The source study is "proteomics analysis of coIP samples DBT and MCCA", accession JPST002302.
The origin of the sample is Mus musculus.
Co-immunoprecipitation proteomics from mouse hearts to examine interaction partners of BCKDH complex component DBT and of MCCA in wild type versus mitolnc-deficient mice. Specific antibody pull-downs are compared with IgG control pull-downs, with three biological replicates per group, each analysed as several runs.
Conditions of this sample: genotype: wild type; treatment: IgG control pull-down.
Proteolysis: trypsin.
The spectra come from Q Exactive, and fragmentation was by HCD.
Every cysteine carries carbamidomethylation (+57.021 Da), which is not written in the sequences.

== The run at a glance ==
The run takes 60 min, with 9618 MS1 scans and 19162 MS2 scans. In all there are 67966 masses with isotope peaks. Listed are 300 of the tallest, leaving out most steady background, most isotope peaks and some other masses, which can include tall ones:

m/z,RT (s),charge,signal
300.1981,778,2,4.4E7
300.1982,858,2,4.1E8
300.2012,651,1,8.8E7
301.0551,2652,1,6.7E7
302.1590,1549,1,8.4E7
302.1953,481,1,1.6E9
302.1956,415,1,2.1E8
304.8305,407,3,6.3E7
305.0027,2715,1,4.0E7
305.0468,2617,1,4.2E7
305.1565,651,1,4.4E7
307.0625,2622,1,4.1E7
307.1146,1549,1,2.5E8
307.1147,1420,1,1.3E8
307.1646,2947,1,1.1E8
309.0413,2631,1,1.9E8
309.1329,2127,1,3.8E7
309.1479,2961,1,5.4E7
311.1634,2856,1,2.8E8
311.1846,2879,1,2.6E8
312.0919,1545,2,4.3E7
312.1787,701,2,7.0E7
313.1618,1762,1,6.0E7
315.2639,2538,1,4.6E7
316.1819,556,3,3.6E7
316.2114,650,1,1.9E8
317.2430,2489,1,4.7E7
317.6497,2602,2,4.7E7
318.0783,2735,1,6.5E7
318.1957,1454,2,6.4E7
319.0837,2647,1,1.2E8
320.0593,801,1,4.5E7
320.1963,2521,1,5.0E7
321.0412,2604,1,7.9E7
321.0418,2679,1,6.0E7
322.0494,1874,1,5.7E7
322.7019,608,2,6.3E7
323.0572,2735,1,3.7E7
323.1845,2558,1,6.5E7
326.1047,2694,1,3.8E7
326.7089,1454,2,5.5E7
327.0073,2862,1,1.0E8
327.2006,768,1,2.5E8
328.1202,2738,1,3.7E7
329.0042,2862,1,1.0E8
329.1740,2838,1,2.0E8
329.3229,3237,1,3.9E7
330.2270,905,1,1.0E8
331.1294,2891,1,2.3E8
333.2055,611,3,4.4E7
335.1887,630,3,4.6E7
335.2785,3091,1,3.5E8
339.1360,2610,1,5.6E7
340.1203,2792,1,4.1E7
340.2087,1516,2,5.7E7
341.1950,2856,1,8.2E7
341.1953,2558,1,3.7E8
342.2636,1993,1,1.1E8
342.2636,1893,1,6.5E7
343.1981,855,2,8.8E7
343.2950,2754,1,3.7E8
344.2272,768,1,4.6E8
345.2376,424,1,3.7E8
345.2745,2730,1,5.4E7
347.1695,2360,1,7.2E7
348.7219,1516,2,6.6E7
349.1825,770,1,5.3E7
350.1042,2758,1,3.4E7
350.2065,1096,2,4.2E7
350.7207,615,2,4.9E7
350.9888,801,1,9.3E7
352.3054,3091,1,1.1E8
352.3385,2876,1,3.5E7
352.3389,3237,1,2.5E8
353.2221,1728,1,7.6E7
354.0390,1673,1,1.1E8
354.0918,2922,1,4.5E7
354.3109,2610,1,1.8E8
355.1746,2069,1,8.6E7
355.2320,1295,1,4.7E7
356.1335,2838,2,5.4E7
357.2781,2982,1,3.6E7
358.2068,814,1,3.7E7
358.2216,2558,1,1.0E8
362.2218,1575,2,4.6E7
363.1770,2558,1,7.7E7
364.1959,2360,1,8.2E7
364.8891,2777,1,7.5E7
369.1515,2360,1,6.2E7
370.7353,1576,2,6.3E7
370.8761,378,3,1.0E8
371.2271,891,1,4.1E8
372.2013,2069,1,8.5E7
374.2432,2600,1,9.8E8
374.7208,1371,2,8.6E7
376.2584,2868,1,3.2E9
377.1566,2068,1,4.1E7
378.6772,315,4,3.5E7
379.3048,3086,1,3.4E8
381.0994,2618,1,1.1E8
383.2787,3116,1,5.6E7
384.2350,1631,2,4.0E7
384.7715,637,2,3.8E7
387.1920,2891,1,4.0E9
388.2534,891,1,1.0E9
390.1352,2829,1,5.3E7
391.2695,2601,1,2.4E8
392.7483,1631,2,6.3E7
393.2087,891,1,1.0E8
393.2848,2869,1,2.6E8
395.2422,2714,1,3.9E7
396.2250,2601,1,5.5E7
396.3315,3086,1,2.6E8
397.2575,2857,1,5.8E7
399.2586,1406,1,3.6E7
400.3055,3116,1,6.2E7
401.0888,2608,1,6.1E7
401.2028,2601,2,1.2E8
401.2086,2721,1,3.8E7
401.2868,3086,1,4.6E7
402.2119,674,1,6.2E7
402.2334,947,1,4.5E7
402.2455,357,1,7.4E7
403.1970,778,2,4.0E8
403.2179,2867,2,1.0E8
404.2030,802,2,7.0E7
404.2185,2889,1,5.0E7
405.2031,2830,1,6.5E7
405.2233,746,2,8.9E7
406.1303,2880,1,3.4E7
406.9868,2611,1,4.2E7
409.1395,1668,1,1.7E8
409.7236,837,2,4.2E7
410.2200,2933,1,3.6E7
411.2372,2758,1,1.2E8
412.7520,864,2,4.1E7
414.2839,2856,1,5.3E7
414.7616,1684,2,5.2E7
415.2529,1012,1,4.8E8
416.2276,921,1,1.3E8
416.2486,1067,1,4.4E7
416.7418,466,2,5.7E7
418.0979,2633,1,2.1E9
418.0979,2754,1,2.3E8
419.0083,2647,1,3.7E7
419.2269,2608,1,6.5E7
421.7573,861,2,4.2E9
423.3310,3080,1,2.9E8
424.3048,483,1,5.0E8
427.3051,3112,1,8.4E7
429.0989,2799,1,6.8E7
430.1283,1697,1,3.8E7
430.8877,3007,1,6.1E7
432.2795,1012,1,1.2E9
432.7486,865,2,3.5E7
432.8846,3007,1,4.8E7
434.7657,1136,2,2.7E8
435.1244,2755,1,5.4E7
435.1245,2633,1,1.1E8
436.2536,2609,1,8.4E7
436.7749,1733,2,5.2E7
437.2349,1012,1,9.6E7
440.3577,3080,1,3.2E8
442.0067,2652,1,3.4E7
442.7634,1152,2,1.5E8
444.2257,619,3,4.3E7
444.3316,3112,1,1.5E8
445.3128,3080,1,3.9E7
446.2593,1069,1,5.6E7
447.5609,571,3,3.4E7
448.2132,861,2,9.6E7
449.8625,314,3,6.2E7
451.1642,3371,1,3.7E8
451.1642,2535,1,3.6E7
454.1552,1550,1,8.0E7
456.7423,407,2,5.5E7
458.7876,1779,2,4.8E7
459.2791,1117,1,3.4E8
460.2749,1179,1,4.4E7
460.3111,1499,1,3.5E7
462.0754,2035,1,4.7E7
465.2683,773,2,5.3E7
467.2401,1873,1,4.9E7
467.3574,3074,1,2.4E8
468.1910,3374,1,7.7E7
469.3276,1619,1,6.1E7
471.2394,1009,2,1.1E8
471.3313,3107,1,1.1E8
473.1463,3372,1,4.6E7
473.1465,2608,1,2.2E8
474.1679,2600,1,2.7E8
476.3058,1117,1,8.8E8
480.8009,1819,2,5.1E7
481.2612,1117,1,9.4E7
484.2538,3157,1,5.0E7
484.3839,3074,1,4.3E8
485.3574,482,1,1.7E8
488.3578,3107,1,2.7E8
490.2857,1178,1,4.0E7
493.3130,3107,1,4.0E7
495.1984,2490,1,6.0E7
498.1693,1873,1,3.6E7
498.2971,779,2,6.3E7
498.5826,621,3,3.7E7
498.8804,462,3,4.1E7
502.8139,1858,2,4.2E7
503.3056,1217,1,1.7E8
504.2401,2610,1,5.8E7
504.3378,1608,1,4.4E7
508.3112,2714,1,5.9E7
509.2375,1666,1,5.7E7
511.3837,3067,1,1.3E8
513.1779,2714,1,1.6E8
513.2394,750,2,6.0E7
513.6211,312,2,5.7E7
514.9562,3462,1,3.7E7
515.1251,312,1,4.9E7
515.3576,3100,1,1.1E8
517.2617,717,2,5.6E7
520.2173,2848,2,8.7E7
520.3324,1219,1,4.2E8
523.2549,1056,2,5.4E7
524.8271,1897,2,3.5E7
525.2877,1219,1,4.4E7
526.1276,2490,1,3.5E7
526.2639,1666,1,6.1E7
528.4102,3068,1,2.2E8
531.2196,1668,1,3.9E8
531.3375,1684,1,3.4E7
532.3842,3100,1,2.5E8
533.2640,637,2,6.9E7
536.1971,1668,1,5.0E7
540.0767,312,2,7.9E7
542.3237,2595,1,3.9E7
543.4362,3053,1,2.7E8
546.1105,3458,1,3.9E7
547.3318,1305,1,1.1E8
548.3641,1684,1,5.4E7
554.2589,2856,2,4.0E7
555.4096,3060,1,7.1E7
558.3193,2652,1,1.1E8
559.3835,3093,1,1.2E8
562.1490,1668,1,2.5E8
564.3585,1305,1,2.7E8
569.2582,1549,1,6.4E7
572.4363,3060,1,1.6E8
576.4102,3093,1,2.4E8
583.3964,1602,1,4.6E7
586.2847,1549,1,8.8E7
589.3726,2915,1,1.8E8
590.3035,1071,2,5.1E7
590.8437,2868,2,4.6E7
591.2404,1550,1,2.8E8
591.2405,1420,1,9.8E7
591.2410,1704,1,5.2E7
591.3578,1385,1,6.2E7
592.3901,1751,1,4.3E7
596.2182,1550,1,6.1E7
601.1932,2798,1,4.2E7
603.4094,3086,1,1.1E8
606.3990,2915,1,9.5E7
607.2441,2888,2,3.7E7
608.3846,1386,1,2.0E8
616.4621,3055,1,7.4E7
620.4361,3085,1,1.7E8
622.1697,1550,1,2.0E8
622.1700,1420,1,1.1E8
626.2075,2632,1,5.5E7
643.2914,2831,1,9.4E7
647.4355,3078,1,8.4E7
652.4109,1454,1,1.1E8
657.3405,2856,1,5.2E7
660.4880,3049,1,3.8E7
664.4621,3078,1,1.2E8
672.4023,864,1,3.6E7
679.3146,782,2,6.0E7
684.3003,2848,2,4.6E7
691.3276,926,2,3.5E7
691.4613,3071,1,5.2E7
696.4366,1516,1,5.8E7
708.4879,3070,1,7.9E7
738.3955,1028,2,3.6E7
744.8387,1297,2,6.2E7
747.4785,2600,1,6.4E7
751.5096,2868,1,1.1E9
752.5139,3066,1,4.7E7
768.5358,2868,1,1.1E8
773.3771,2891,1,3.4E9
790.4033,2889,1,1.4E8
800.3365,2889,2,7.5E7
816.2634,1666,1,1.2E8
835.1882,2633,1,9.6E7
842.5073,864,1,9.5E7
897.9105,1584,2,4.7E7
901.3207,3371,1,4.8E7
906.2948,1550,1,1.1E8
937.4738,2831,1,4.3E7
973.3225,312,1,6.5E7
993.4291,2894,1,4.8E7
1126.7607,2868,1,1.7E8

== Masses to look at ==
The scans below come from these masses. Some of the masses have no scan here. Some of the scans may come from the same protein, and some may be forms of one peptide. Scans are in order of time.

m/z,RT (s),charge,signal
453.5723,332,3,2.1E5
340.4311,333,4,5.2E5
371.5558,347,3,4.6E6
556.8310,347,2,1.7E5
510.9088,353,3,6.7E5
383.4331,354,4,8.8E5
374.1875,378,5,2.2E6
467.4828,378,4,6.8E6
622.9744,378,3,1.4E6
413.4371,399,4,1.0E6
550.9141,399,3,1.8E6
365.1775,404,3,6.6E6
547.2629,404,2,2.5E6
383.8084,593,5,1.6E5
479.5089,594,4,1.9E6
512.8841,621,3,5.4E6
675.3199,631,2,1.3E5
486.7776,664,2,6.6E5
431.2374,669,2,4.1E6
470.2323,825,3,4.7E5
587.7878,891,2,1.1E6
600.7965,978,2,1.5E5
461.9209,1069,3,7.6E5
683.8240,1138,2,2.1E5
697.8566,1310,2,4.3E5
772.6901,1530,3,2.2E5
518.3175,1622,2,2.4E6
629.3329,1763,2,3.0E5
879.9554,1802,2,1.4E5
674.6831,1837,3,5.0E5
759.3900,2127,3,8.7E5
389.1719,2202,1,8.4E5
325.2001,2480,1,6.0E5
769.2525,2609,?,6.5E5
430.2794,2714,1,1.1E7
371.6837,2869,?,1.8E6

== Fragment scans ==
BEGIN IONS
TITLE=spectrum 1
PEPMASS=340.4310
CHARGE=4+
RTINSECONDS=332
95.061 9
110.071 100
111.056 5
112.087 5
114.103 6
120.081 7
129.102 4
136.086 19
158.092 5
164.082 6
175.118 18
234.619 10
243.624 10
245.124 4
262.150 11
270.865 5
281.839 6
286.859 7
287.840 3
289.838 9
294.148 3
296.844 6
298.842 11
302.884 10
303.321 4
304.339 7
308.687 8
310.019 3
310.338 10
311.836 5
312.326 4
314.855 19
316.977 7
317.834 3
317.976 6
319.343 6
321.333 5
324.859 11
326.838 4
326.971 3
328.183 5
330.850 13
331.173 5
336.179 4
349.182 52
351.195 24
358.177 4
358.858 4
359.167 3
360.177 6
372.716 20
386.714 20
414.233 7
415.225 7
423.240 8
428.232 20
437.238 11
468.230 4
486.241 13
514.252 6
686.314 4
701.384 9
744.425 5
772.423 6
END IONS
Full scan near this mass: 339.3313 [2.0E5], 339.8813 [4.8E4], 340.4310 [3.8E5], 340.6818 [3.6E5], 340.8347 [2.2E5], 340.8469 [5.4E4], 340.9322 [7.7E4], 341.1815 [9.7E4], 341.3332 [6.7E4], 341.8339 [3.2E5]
Ion assignments: {"110.07": "imm(H)", "349.18": "y3", "175.12": "y1", "486.24": "y4", "262.15": "y2", "234.62": "y4-H2O^2", "243.62": "y4^2", "772.42": "b7", "744.43": "a7", "331.17": "y3-H2O", "158.09": "y1-NH3", "112.09": "imm(R-NH3)", "245.12": "y2-NH3", "468.23": "y4-H2O", "294.15": "y5^2"}
Potential peptides: {"TQILQTSTHSSR": "90%"}

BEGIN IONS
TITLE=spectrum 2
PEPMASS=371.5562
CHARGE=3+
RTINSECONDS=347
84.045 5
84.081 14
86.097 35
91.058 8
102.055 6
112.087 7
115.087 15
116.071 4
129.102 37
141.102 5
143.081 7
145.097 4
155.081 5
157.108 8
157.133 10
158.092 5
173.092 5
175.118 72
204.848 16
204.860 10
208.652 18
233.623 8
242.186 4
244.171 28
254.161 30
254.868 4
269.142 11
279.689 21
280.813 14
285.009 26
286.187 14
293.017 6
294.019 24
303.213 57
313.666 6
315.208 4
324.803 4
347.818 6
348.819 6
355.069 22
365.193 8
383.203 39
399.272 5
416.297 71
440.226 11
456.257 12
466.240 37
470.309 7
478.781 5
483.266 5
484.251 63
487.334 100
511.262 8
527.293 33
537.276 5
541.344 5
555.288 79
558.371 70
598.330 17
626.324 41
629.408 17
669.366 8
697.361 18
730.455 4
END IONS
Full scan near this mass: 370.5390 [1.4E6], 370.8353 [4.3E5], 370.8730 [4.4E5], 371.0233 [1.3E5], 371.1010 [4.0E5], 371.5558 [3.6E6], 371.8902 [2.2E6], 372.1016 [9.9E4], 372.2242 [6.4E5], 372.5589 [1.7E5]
Ion assignments: {"487.33": "y4", "555.29": "b5", "175.12": "y1", "416.30": "y3", "558.37": "y5", "484.25": "b4", "303.21": "y2", "626.32": "b6", "383.20": "b3", "466.24": "b4-H2O", "86.10": "imm(L/I)", "527.29": "a5", "254.16": "b2", "244.17": "y4^2", "279.69": "y5^2", "208.65": "y3^2", "697.36": "b7", "629.41": "y6", "598.33": "a6", "115.09": "internal-AA-CO", "84.08": "imm(K-NH3)", "286.19": "y2-NH3", "456.26": "a4", "269.14": "b5-H2O^2", "669.37": "a7", "233.62": "b4-H2O^2", "157.11": "y1-H2O", "365.19": "b3-H2O", "470.31": "y4-NH3", "143.08": "internal-AA", "112.09": "imm(R-NH3)", "102.06": "imm(E)", "313.67": "b6^2", "541.34": "y5-NH3", "158.09": "y1-NH3", "478.78": "y9^2", "537.28": "b5-H2O", "399.27": "y3-NH3", "84.05": "imm(E-H2O)", "155.08": "internal-TA-H2O", "173.09": "internal-TA", "315.21": "y6^2", "242.19": "internal-LK", "730.46": "y7", "145.10": "internal-TA-CO"}
Potential peptides: {"RPETAAALKR": "99%"}

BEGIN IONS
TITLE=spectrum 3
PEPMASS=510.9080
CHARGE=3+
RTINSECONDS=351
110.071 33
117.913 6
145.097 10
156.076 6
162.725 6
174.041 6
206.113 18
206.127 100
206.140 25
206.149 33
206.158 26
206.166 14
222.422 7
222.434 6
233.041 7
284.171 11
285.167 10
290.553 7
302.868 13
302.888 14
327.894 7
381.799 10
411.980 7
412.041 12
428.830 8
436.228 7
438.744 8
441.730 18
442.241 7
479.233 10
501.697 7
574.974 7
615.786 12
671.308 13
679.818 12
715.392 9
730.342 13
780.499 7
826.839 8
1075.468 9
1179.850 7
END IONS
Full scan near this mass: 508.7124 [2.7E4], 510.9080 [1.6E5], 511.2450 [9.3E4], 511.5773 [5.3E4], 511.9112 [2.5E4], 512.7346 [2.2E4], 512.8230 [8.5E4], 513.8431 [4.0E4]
Ion assignments: {"110.07": "imm(H)", "730.34": "y12^2", "671.31": "y11-NH3^2", "679.82": "y11^2", "615.79": "y10^2", "284.17": "y2", "145.10": "a2", "442.24": "y4"}
Potential peptides: {"ATQRPPYCDGTHK": "90%"}

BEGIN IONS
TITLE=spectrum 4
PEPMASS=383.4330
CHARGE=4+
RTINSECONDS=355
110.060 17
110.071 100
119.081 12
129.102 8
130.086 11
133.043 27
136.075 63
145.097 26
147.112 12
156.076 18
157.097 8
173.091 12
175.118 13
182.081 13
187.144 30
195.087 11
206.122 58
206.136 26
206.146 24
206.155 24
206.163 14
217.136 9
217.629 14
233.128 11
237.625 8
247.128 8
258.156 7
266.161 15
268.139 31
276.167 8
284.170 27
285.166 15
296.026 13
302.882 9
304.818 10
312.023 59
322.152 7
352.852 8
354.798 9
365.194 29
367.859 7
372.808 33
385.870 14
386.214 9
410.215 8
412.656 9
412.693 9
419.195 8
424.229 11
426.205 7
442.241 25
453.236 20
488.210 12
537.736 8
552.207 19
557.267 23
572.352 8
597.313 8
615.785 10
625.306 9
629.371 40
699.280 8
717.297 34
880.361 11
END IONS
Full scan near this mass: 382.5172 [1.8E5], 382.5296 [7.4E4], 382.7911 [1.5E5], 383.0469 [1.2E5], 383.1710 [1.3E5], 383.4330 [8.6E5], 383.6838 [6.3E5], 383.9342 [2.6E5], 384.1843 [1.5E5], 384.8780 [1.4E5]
Same neutral mass as scan 3, in a different charge state and at about the same time. The peaks in common include scan 3's y2, y4 and y10^2.
Ion assignments: {"110.07": "imm(H)", "136.08": "imm(Y)", "717.30": "y6", "133.04": "imm(C(cam))", "284.17": "y2", "145.10": "a2", "442.24": "y4", "557.27": "y5", "266.16": "y2-H2O", "173.09": "b2", "147.11": "y1", "130.09": "y1-NH3", "424.23": "y4-H2O", "880.36": "y7", "615.79": "y10^2", "386.21": "internal-TQR", "129.10": "y1-H2O", "537.74": "y9^2", "699.28": "y6-H2O"}
Potential peptides: {"ATQRPPYCDGTHK": "99%"}

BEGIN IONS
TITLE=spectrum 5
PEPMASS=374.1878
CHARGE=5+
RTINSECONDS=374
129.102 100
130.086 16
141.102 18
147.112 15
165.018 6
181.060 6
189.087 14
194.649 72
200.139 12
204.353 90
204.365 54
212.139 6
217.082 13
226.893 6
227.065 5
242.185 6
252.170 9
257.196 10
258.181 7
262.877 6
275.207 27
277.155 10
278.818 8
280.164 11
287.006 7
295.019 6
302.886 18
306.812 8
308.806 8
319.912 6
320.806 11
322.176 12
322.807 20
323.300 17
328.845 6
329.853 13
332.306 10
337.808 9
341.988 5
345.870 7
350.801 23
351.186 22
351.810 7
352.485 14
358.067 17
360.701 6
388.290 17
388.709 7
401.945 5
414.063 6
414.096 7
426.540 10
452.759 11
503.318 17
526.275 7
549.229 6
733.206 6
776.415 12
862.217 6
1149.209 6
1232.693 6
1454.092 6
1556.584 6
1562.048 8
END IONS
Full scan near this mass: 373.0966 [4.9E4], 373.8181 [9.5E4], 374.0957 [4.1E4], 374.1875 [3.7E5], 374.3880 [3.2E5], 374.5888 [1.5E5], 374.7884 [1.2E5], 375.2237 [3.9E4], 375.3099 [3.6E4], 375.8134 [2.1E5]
Ion assignments: {"129.10": "y1-H2O", "194.65": "y3^2", "275.21": "y2", "351.19": "y9^3", "388.29": "y3", "503.32": "y4", "130.09": "y1-NH3", "147.11": "y1", "200.14": "a2", "776.42": "y7", "452.76": "y8^2", "257.20": "y2-H2O", "388.71": "y7^2", "258.18": "y2-NH3", "526.28": "y9^2"}
Potential peptides: {"NLKSEEDM[+15.9949]KGSEDLKK": "90%"}

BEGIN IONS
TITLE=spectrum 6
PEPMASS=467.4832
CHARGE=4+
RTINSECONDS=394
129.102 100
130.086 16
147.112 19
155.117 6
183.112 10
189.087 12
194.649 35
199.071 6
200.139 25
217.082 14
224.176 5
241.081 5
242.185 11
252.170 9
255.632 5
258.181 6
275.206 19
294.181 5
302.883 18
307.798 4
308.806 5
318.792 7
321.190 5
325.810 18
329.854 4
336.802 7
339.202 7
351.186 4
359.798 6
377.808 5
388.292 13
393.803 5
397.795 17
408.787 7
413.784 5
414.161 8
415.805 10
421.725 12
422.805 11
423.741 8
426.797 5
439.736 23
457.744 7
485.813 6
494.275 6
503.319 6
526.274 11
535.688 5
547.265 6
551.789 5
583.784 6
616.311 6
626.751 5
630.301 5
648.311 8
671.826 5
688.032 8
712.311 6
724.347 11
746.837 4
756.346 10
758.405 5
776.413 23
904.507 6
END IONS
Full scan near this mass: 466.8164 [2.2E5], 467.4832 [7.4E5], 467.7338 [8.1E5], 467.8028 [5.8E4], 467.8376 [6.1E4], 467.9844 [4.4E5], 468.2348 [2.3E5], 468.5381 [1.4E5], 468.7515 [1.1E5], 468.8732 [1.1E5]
Same neutral mass as scan 5, at another charge and at about the same time. The peaks in common include scan 5's y1, y2, y3, y3^2, y4, y7, y9^2 and y9^3.
Ion assignments: {"129.10": "y1-H2O", "194.65": "y3^2", "200.14": "a2", "776.41": "y7", "147.11": "y1", "275.21": "y2", "130.09": "y1-NH3", "388.29": "y3", "526.27": "y9^2", "724.35": "y13-CH4SO^2", "756.35": "y13^2", "648.31": "y11^2", "339.20": "b3-NH3", "583.78": "y10^2", "547.27": "y14^3", "494.28": "y9-CH4SO^2", "904.51": "y8", "503.32": "y4", "258.18": "y2-NH3", "616.31": "y11-CH4SO^2", "551.79": "y10-CH4SO^2", "758.41": "y7-H2O", "351.19": "y9^3"}
Potential peptides: {"NLKSEEDM[+15.9949]KGSEDLKK": "99%"}

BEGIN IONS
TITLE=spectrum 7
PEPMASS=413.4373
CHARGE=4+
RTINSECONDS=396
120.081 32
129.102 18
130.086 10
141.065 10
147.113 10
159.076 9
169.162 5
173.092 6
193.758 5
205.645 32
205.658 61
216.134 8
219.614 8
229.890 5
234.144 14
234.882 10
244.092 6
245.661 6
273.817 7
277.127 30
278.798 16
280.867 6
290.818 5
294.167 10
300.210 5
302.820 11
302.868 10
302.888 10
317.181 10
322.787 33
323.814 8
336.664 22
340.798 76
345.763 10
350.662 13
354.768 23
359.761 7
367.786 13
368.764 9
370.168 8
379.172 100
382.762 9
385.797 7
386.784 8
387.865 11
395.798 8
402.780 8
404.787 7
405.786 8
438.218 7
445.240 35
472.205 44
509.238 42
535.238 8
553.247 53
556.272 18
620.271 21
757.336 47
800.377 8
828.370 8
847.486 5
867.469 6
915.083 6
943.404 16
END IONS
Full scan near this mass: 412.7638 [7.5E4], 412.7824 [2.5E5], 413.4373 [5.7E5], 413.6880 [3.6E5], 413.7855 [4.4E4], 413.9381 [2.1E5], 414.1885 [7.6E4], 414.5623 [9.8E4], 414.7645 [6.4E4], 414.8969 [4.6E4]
Ion assignments: {"379.17": "b7^2", "553.25": "b5", "757.34": "b7", "472.21": "b9^2", "509.24": "y5", "445.24": "y5-CH4SO", "120.08": "imm(F)", "277.13": "b5^2", "620.27": "y6-NH3", "129.10": "y1-H2O", "943.40": "b9", "234.14": "y2", "350.66": "b6^2", "317.18": "y3-CH4SO", "130.09": "y1-NH3", "294.17": "b2", "147.11": "y1", "800.38": "a8", "219.61": "b4^2", "370.17": "b7-H2O^2", "216.13": "y2-H2O", "535.24": "b5-H2O", "828.37": "b8", "438.22": "b4", "244.09": "internal-GAD"}
Potential peptides: {"RHSGDFGADAQGAM[+15.9949]SK": "99%"}

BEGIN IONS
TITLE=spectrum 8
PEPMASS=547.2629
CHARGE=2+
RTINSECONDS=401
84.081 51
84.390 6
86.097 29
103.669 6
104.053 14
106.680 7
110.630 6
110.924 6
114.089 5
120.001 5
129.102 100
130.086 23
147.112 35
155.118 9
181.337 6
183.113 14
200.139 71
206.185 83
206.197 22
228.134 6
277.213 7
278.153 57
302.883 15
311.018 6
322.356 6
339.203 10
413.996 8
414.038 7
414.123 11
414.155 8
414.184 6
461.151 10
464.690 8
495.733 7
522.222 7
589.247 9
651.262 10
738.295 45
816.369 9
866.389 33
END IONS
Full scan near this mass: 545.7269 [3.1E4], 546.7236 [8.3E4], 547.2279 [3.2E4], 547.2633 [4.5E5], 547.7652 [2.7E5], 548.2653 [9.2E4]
Ion assignments: {"129.10": "y1-H2O", "200.14": "a2", "278.15": "y2", "84.08": "imm(K-NH3)", "738.30": "y6", "147.11": "y1", "866.39": "y7", "86.10": "imm(L/I)", "130.09": "y1-NH3", "104.05": "imm(M)", "339.20": "b3-NH3", "461.15": "internal-SEED", "651.26": "y5", "816.37": "b7", "522.22": "y4", "228.13": "b2"}
Potential peptides: {"NLKSEEDMK": "99%"}

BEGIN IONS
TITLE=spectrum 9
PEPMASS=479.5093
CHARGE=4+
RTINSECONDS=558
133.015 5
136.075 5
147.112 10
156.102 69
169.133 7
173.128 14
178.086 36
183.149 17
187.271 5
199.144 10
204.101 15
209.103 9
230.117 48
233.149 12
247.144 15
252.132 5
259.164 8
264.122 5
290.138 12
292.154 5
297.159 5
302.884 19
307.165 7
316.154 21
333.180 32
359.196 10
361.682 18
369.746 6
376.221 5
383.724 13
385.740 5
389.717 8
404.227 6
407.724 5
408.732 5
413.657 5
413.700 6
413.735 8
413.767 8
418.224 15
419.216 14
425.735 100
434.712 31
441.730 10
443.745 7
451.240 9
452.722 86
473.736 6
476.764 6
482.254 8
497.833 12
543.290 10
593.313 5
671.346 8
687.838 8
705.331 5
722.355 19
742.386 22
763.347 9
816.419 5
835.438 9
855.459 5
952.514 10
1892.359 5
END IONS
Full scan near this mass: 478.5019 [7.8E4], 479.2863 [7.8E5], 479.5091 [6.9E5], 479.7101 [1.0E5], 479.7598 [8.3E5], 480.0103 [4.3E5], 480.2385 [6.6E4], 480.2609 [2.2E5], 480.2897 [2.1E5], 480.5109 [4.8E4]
Ion assignments: {"742.39": "y7", "722.36": "b7", "361.68": "b7^2", "418.22": "b8^2", "952.51": "y9", "147.11": "y1", "543.29": "y5", "835.44": "b8", "451.24": "b4", "671.35": "y6", "482.25": "b9^2", "473.74": "b9-NH3^2", "476.76": "y9^2", "705.33": "b7-NH3", "297.16": "b6^2", "855.46": "y8", "593.31": "b6"}
Potential peptides: {"KGQHAAEIQPLAQSHATK": "99%"}

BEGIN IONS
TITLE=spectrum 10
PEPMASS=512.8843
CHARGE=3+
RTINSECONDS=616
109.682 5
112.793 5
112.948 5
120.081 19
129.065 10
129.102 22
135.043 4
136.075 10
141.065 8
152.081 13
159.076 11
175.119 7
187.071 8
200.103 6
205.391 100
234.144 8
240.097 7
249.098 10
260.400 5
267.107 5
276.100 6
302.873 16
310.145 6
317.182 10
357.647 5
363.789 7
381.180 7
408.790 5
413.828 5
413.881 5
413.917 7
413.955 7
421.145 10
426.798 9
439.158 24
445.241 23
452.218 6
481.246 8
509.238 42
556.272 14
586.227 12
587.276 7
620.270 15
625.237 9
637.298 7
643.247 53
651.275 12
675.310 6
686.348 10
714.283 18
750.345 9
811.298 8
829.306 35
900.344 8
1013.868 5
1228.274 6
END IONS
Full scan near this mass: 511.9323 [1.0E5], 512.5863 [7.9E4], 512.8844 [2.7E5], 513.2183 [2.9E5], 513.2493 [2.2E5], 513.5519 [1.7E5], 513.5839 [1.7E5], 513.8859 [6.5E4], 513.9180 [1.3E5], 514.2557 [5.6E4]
Compared with scan 7, this peptide measures about 114.09 Da lighter. The peaks in common include scan 7's y2 and y5. Shifted by that mass: that scan's b5 to 439.16 (b4 here), b7 to 643.25 (b6 here), b8 to 714.28 (b7 here), b9 to 829.31 (b8 here).
Ion assignments: {"643.25": "b6", "509.24": "y5", "829.31": "b8", "439.16": "b4", "445.24": "y5-CH4SO", "129.10": "y1-H2O", "120.08": "imm(F)", "714.28": "b7", "620.27": "y6-NH3", "152.08": "a1", "586.23": "b5", "159.08": "internal-AD-CO", "249.10": "b2-H2O", "421.15": "b4-H2O", "129.07": "internal-GA", "317.18": "y3-CH4SO", "625.24": "b6-H2O", "187.07": "internal-AD", "900.34": "b9", "811.30": "b8-H2O", "234.14": "y2", "637.30": "y6", "381.18": "y3", "310.15": "y6-H2O^2", "452.22": "y4", "200.10": "internal-AQ", "276.10": "internal-GAM[+15.9949]", "267.11": "b2", "357.65": "b7^2"}
Potential peptides: {"[+42.0106]-HSGDFGADAQGAM[+15.9949]SK": "80%"}

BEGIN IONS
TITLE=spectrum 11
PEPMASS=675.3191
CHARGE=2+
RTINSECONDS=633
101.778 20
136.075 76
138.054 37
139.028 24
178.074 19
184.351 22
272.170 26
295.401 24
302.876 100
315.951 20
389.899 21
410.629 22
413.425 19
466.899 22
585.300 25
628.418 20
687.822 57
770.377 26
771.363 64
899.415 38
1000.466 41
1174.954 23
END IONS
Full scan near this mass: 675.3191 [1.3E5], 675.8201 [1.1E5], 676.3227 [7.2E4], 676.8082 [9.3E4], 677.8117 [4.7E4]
Ion assignments: {"136.08": "imm(Y)", "771.36": "y7", "1000.47": "y9", "899.42": "y8", "272.17": "y2", "585.30": "y5"}
Potential peptides: {"VSYTQGQ[+0.9840]SPEPR": "70%", "VSYTQ[+0.9840]GQSPEPR": "15%"}
The peaks do not settle the modification site.

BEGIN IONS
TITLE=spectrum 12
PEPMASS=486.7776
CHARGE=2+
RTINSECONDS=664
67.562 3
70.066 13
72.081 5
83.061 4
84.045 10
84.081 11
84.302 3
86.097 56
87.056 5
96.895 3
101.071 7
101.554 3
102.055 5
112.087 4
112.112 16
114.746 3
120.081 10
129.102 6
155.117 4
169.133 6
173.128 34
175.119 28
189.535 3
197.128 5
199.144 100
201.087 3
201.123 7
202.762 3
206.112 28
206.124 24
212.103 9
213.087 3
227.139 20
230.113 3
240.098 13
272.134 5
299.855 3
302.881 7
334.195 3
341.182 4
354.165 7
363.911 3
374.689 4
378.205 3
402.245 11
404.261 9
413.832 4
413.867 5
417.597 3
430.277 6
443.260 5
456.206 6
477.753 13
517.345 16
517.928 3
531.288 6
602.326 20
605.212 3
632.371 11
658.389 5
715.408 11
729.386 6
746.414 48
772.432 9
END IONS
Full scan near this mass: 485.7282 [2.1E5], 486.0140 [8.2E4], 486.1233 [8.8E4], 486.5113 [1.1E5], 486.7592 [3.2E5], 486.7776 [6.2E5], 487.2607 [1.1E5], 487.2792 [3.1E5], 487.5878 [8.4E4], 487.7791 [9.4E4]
Ion assignments: {"199.14": "a2", "86.10": "imm(L/I)", "746.41": "y6", "175.12": "y1", "227.14": "b2", "517.35": "y4", "84.08": "imm(K-NH3)", "632.37": "y5", "404.26": "y3", "729.39": "y6-NH3", "456.21": "b4", "87.06": "imm(N)", "341.18": "b3", "112.09": "imm(R-NH3)"}
Potential peptides: {"[+26.0157]-SLNDITKR": "50%"}

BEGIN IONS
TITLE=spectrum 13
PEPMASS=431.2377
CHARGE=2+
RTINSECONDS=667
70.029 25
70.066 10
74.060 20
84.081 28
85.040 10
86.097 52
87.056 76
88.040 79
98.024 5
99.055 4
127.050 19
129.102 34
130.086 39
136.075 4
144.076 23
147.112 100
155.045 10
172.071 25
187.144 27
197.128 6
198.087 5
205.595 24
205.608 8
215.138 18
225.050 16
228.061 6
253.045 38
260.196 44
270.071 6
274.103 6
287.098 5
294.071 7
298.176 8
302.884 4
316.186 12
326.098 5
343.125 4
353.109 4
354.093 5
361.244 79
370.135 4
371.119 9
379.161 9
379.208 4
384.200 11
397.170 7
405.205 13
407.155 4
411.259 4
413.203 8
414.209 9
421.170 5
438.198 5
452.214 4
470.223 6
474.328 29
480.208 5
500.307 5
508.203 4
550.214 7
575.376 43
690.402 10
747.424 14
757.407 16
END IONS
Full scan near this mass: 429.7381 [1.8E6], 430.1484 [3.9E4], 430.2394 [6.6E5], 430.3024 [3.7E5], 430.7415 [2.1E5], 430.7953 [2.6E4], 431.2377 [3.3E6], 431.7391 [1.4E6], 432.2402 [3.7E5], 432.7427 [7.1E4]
Ion assignments: {"147.11": "y1", "88.04": "imm(D)", "361.24": "y3", "87.06": "a1", "86.10": "imm(L/I)", "260.20": "y2", "575.38": "y5", "130.09": "y1-NH3", "129.10": "y1-H2O", "474.33": "y4", "84.08": "imm(K-NH3)", "187.14": "internal-TI-CO", "172.07": "b2", "144.08": "a2", "74.06": "imm(T)", "215.14": "internal-TI", "747.42": "y7", "316.19": "internal-TIT", "155.05": "b2-NH3", "690.40": "y6", "371.12": "b4-NH3", "298.18": "internal-TIT-H2O", "270.07": "b3-NH3", "274.10": "internal-GDT", "197.13": "internal-TI-H2O", "287.10": "b3", "370.14": "b4-H2O"}
Potential peptides: {"NGDTITIK": "99%"}

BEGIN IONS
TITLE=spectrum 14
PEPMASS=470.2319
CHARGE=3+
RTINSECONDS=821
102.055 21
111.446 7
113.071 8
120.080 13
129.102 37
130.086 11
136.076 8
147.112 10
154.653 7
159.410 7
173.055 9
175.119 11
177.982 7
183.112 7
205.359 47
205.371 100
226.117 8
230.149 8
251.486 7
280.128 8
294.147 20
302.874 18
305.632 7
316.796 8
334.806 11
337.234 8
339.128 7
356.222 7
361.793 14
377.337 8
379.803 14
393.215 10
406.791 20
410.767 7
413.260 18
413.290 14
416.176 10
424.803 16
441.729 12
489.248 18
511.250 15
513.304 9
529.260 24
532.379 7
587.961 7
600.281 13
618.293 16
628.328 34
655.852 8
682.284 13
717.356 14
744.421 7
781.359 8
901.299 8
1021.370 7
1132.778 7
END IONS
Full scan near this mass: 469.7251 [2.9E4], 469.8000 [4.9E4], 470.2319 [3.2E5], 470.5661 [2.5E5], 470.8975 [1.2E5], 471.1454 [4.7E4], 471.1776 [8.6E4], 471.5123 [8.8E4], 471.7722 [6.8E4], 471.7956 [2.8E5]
Ion assignments: {"129.10": "y1-H2O", "628.33": "b6", "529.26": "b5", "102.06": "imm(E)", "294.15": "y2", "489.25": "y4-CH4SO", "618.29": "y5-CH4SO", "511.25": "b5-H2O", "717.36": "y6-CH4SO", "682.28": "y5", "130.09": "y1-NH3", "393.22": "y3", "147.11": "y1", "416.18": "b4", "173.06": "b2", "781.36": "y6", "230.15": "y2-CH4SO"}
Potential peptides: {"DGDKLVVECVM[+15.9949]K": "99%"}

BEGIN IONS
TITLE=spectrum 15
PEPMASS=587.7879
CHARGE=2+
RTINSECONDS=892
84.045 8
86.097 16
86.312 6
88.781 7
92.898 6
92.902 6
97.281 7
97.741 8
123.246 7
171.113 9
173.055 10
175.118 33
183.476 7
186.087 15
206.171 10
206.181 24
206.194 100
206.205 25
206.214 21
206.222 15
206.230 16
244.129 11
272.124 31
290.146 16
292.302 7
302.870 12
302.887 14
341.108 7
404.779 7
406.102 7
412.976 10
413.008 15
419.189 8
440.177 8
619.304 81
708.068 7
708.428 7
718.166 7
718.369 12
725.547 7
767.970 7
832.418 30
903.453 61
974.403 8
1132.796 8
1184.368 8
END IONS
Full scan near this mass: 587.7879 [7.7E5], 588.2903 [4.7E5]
Ion assignments: {"619.30": "y5", "903.45": "y8", "175.12": "y1", "272.12": "b3", "832.42": "y7", "290.15": "y2", "86.10": "imm(L/I)", "186.09": "internal-AN", "718.37": "y6", "244.13": "a3", "173.06": "b2", "171.11": "internal-VA", "419.19": "y3", "440.18": "b5-NH3", "84.05": "imm(E-H2O)"}
Potential peptides: {"DGVANVSIEDR": "99%"}

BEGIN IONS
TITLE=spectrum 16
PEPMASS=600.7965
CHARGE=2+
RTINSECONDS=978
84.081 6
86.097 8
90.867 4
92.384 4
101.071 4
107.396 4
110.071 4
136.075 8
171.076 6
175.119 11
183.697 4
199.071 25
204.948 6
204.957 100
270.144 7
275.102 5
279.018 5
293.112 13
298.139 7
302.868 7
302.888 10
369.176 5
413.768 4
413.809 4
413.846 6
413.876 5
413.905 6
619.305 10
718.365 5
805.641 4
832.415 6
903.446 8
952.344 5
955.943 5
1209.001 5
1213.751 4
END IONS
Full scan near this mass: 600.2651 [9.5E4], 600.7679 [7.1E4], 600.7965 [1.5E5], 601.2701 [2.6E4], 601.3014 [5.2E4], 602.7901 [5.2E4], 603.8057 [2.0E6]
Against scan 15, the neutral mass is about 26.02 Da heavier. The peaks in common include scan 15's y1, y5, y6, y7 and y8. Shifted by that mass: scan 15's b2 to 199.07, b3 to 298.14.
Ion assignments: {"199.07": "b2", "175.12": "y1", "619.31": "y5", "86.10": "imm(L/I)", "903.45": "y8", "270.14": "a3", "298.14": "b3", "832.42": "y7", "171.08": "a2", "369.18": "b4", "718.37": "y6"}
Potential peptides: {"[+26.0157]-DGVANVSIEDR": "85%"}

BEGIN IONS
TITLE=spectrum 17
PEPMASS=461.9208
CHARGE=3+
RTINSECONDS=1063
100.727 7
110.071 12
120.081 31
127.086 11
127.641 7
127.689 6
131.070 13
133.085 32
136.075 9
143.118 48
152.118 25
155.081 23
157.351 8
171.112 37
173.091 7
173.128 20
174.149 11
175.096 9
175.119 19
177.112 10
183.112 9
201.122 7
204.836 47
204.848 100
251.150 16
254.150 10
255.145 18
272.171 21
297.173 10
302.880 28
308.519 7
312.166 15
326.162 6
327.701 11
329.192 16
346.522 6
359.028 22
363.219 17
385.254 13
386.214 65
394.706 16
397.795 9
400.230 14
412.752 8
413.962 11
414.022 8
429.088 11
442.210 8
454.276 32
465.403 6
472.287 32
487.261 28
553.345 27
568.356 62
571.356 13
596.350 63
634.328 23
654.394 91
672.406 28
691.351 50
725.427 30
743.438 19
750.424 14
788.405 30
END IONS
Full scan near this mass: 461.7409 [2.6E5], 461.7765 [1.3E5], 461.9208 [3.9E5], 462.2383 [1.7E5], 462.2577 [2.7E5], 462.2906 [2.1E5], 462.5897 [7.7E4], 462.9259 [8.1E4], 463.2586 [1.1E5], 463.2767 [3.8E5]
Ion assignments: {"386.21": "b4", "596.35": "b6", "568.36": "a6", "691.35": "y7", "120.08": "imm(F)", "788.41": "y8", "487.26": "y5", "634.33": "y6", "175.12": "y1", "394.71": "y8^2", "329.19": "y3", "312.17": "y3-NH3", "750.42": "b8", "400.23": "y4"}
Potential peptides: {"RASAPLPGFSAPGR": "98%"}

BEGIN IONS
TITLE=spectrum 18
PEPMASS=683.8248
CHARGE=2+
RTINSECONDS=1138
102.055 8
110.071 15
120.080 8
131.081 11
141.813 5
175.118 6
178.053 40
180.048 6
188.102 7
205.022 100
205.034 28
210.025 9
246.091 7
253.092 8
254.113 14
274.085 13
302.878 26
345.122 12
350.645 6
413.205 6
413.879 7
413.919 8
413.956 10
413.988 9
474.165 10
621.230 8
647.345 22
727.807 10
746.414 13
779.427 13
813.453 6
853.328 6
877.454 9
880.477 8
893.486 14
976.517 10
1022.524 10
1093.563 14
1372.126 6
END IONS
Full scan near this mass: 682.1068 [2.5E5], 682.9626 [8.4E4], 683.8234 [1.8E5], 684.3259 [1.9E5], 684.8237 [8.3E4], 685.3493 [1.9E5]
Ion assignments: {"647.35": "y6", "1093.56": "y10", "893.49": "y8", "274.09": "b2", "746.41": "y7", "345.12": "b3", "474.17": "b4", "1022.52": "y9", "102.06": "imm(E)", "621.23": "b5", "120.08": "imm(F)", "246.09": "a2", "175.12": "y1"}
Potential peptides: {"[+26.0157]-SCAEFVSGSQLR": "85%"}

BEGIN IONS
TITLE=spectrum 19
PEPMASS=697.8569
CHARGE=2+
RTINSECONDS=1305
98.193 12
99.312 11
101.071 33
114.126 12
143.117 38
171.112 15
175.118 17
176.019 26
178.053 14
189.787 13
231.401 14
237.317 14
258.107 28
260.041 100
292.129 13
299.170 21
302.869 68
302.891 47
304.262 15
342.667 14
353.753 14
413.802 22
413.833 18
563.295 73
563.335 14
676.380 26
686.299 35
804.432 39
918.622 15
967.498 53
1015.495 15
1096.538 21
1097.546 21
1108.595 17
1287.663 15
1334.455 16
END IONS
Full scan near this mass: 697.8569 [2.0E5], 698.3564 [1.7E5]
Ion assignments: {"563.30": "y4", "967.50": "y7", "804.43": "y6", "143.12": "a2", "101.07": "imm(Q)", "676.38": "y5", "1097.55": "y8+i", "299.17": "b3", "1096.54": "y8", "175.12": "y1", "171.11": "b2"}
Potential peptides: {"GLQEYQLPYQR": "99%"}

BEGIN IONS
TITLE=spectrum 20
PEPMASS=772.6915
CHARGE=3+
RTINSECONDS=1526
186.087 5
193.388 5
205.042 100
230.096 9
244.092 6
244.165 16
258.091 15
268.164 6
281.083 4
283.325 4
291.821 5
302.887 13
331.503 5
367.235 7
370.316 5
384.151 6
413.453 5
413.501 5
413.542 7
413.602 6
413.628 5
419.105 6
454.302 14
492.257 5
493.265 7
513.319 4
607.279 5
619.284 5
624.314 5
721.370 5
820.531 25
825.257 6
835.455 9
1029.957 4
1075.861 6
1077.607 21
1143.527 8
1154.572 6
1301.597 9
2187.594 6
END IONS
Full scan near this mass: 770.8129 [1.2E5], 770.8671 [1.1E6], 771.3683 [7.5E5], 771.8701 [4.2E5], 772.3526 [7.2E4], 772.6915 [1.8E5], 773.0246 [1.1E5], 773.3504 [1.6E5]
Ion assignments: {"820.53": "y8", "1077.61": "y10", "244.17": "y2", "454.30": "y4", "367.24": "internal-PGLV", "419.11": "b3-H2O", "268.16": "internal-PGL", "825.26": "b6", "624.31": "internal-PCPGLV"}
Potential peptides: {"ECM[+15.9949]CEVEGQVPCPGLVPLPK via the M+1 peak": "90%"}

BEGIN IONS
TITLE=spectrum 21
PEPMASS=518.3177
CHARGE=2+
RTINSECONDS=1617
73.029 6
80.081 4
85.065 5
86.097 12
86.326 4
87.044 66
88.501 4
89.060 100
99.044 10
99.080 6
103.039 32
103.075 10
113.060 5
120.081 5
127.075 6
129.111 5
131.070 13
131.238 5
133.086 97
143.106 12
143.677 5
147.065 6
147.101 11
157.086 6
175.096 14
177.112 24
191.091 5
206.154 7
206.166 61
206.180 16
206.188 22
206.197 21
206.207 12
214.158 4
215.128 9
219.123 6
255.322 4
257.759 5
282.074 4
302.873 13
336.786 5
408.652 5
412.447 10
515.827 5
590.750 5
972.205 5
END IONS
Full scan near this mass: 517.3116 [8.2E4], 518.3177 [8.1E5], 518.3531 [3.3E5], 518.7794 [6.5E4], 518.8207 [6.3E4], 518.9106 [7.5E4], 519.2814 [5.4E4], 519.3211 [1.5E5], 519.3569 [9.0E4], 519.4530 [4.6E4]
Ion assignments: none
Potential peptides: unidentified

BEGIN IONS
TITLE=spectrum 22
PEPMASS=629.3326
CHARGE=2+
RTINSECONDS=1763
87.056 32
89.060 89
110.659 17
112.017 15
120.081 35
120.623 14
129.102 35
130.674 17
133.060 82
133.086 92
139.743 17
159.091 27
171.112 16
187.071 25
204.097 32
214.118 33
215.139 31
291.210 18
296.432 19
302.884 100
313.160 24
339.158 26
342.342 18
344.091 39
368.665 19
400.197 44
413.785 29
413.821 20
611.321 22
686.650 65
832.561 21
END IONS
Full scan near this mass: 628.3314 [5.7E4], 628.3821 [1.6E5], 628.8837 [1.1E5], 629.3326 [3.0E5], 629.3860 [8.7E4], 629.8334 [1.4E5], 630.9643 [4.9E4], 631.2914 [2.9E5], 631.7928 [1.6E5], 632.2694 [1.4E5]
Ion assignments: none
Potential peptides: none found

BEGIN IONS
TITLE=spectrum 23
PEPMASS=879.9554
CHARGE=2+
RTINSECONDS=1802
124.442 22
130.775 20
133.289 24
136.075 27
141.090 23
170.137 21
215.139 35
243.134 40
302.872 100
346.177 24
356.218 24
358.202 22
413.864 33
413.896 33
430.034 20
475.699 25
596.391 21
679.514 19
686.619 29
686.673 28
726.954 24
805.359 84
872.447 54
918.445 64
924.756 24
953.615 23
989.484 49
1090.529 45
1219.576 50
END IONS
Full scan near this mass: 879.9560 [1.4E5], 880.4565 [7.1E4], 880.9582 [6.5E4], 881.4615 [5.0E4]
Ion assignments: {"805.36": "y7", "918.45": "y8", "1219.58": "y11", "989.48": "y9", "1090.53": "y10", "243.13": "b2", "215.14": "a2", "356.22": "b3"}
Potential peptides: {"ELLALETALGGQCVER": "90%"}

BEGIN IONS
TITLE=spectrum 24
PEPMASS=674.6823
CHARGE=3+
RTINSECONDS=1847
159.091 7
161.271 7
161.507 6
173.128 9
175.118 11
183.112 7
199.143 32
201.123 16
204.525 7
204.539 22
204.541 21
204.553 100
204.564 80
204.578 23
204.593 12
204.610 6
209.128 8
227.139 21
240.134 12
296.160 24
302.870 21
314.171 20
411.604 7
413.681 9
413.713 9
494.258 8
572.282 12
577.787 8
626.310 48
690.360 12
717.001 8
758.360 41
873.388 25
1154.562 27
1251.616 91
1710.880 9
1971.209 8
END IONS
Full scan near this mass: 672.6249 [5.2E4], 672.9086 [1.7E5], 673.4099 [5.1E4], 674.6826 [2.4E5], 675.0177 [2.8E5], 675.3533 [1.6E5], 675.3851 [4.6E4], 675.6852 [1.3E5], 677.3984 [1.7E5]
Ion assignments: {"1251.62": "y10", "626.31": "y10^2", "758.36": "y5", "199.14": "a2", "1154.56": "y9", "873.39": "y6", "296.16": "b3-H2O", "227.14": "b2", "314.17": "b3", "201.12": "internal-SL", "690.36": "y11^2", "572.28": "y4", "175.12": "y1", "173.13": "internal-SL-CO", "494.26": "internal-PPAID", "577.79": "y9^2", "209.13": "b2-H2O", "159.09": "imm(W)", "183.11": "internal-SL-H2O"}
Potential peptides: {"[+42.0106]-LASLSEKPPAIDWAYYR": "99%"}

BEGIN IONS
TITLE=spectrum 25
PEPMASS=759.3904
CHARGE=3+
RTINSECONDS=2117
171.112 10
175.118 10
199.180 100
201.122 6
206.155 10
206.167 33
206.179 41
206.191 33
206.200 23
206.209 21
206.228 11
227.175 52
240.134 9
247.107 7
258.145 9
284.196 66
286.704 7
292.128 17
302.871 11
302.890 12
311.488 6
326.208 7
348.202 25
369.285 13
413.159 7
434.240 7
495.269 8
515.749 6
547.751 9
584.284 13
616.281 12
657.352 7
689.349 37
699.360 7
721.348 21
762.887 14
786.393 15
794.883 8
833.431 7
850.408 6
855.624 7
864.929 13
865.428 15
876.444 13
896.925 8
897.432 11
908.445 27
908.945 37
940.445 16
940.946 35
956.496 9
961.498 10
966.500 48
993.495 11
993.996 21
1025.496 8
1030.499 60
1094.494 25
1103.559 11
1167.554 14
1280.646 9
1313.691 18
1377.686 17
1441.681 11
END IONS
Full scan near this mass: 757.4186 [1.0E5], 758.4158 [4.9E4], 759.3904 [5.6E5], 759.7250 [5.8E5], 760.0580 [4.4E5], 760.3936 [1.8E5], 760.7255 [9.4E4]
Ion assignments: {"199.18": "a2", "284.20": "b3", "1030.50": "y9-CH4SO", "227.18": "b2", "908.95": "y16-CH4SO^2+i", "689.35": "y12-CH4SO^2", "940.95": "y16^2+i", "908.45": "y16-CH4SO^2", "1094.49": "y9", "348.20": "internal-PLH", "994.00": "y18-CH4SO^2+i", "721.35": "y12^2", "292.13": "internal-SGF", "1377.69": "y12-CH4SO", "940.45": "y16^2", "865.43": "y15-CH4SO^2+i", "762.89": "y13-CH4SO^2", "1167.55": "y10-CH4SO", "584.28": "y10-CH4SO^2", "864.93": "y15-CH4SO^2", "616.28": "y10^2", "993.50": "y18-CH4SO^2", "897.43": "y15^2+i", "1441.68": "y12", "175.12": "y1", "258.15": "internal-GLS", "1280.65": "y11-CH4SO", "547.75": "y9^2", "240.13": "internal-GLS-H2O", "794.88": "y13^2", "896.93": "y15^2", "1025.50": "y18^2", "495.27": "internal-FPLH", "850.41": "y7", "515.75": "y9-CH4SO^2"}
Potential peptides: {"LLGLSGFFPLHPM[+15.9949]M[+15.9949]ITNAER": "99%"}

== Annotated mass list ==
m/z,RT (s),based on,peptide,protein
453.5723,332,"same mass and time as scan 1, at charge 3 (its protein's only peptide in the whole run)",TQILQTSTHSSR,"Krt77 (or a close relative), a contaminant (rests on one peptide)"
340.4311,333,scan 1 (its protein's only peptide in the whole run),TQILQTSTHSSR,"Krt77 (or a close relative), a contaminant (rests on one peptide)"
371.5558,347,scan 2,RPETAAALKR,Mrps6
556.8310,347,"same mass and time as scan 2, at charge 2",RPETAAALKR,Mrps6
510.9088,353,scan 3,ATQRPPYCDGTHK,Cisd3
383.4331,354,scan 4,ATQRPPYCDGTHK,Cisd3
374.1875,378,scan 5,NLKSEEDM[+15.9949]KGSEDLKK,Mb
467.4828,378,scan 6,NLKSEEDM[+15.9949]KGSEDLKK,Mb
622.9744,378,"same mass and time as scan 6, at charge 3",NLKSEEDM[+15.9949]KGSEDLKK,Mb
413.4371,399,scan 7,RHSGDFGADAQGAM[+15.9949]SK,Mb
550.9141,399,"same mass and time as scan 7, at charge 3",RHSGDFGADAQGAM[+15.9949]SK,Mb
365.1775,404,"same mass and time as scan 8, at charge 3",NLKSEEDMK,Mb
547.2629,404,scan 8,NLKSEEDMK,Mb
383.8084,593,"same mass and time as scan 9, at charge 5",KGQHAAEIQPLAQSHATK,Mb
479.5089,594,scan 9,KGQHAAEIQPLAQSHATK,Mb
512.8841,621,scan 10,[+42.0106]-HSGDFGADAQGAM[+15.9949]SK (uncertain),"Mb, if the peptide is right"
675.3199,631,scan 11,VSYTQGQ[+0.9840]SPEPR (site uncertain),UPF0598 protein C8orf82 homolog (Q8VE95)
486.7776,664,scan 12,[+26.0157]-SLNDITKR (only a guess),"Atp5po, if the peptide is right"
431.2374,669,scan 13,NGDTITIK,Fabp3
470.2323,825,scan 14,DGDKLVVECVM[+15.9949]K,Fabp4
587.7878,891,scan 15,DGVANVSIEDR,Sod1
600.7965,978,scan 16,[+26.0157]-DGVANVSIEDR,Sod1
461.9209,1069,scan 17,RASAPLPGFSAPGR,Hspb6
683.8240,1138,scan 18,[+26.0157]-SCAEFVSGSQLR,Atp5pd
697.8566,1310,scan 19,GLQEYQLPYQR,Tcap
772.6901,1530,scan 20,ECM[+15.9949]CEVEGQVPCPGLVPLPK via the M+1 peak,Mrps25
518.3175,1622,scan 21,unknown,-
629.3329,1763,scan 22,unknown,-
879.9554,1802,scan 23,ELLALETALGGQCVER,Tcap
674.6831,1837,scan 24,[+42.0106]-LASLSEKPPAIDWAYYR,Atp5pd
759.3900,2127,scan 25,LLGLSGFFPLHPM[+15.9949]M[+15.9949]ITNAER,Mrps16
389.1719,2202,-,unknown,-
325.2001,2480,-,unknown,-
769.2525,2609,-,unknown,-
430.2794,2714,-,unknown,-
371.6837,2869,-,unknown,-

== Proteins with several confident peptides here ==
- Scans 5, 6, 7, 8 and 9: 4 peptides of Myoglobin (Mb, P04247). These scans cover residues 49-64, 80-97 and 119-134 of its 154 residues. Scan 10 may belong here too.
- Scans 18 and 24: 2 peptides of ATP synthase peripheral stalk subunit d, mitochondrial (Atp5pd, Q9DCX2). These scans cover residues 42-58 and 100-111 of its 161 residues.
- Scans 19 and 23: 2 peptides of Telethonin (Tcap, O70548). These scans cover residues 77-87 and 115-130 of its 167 residues.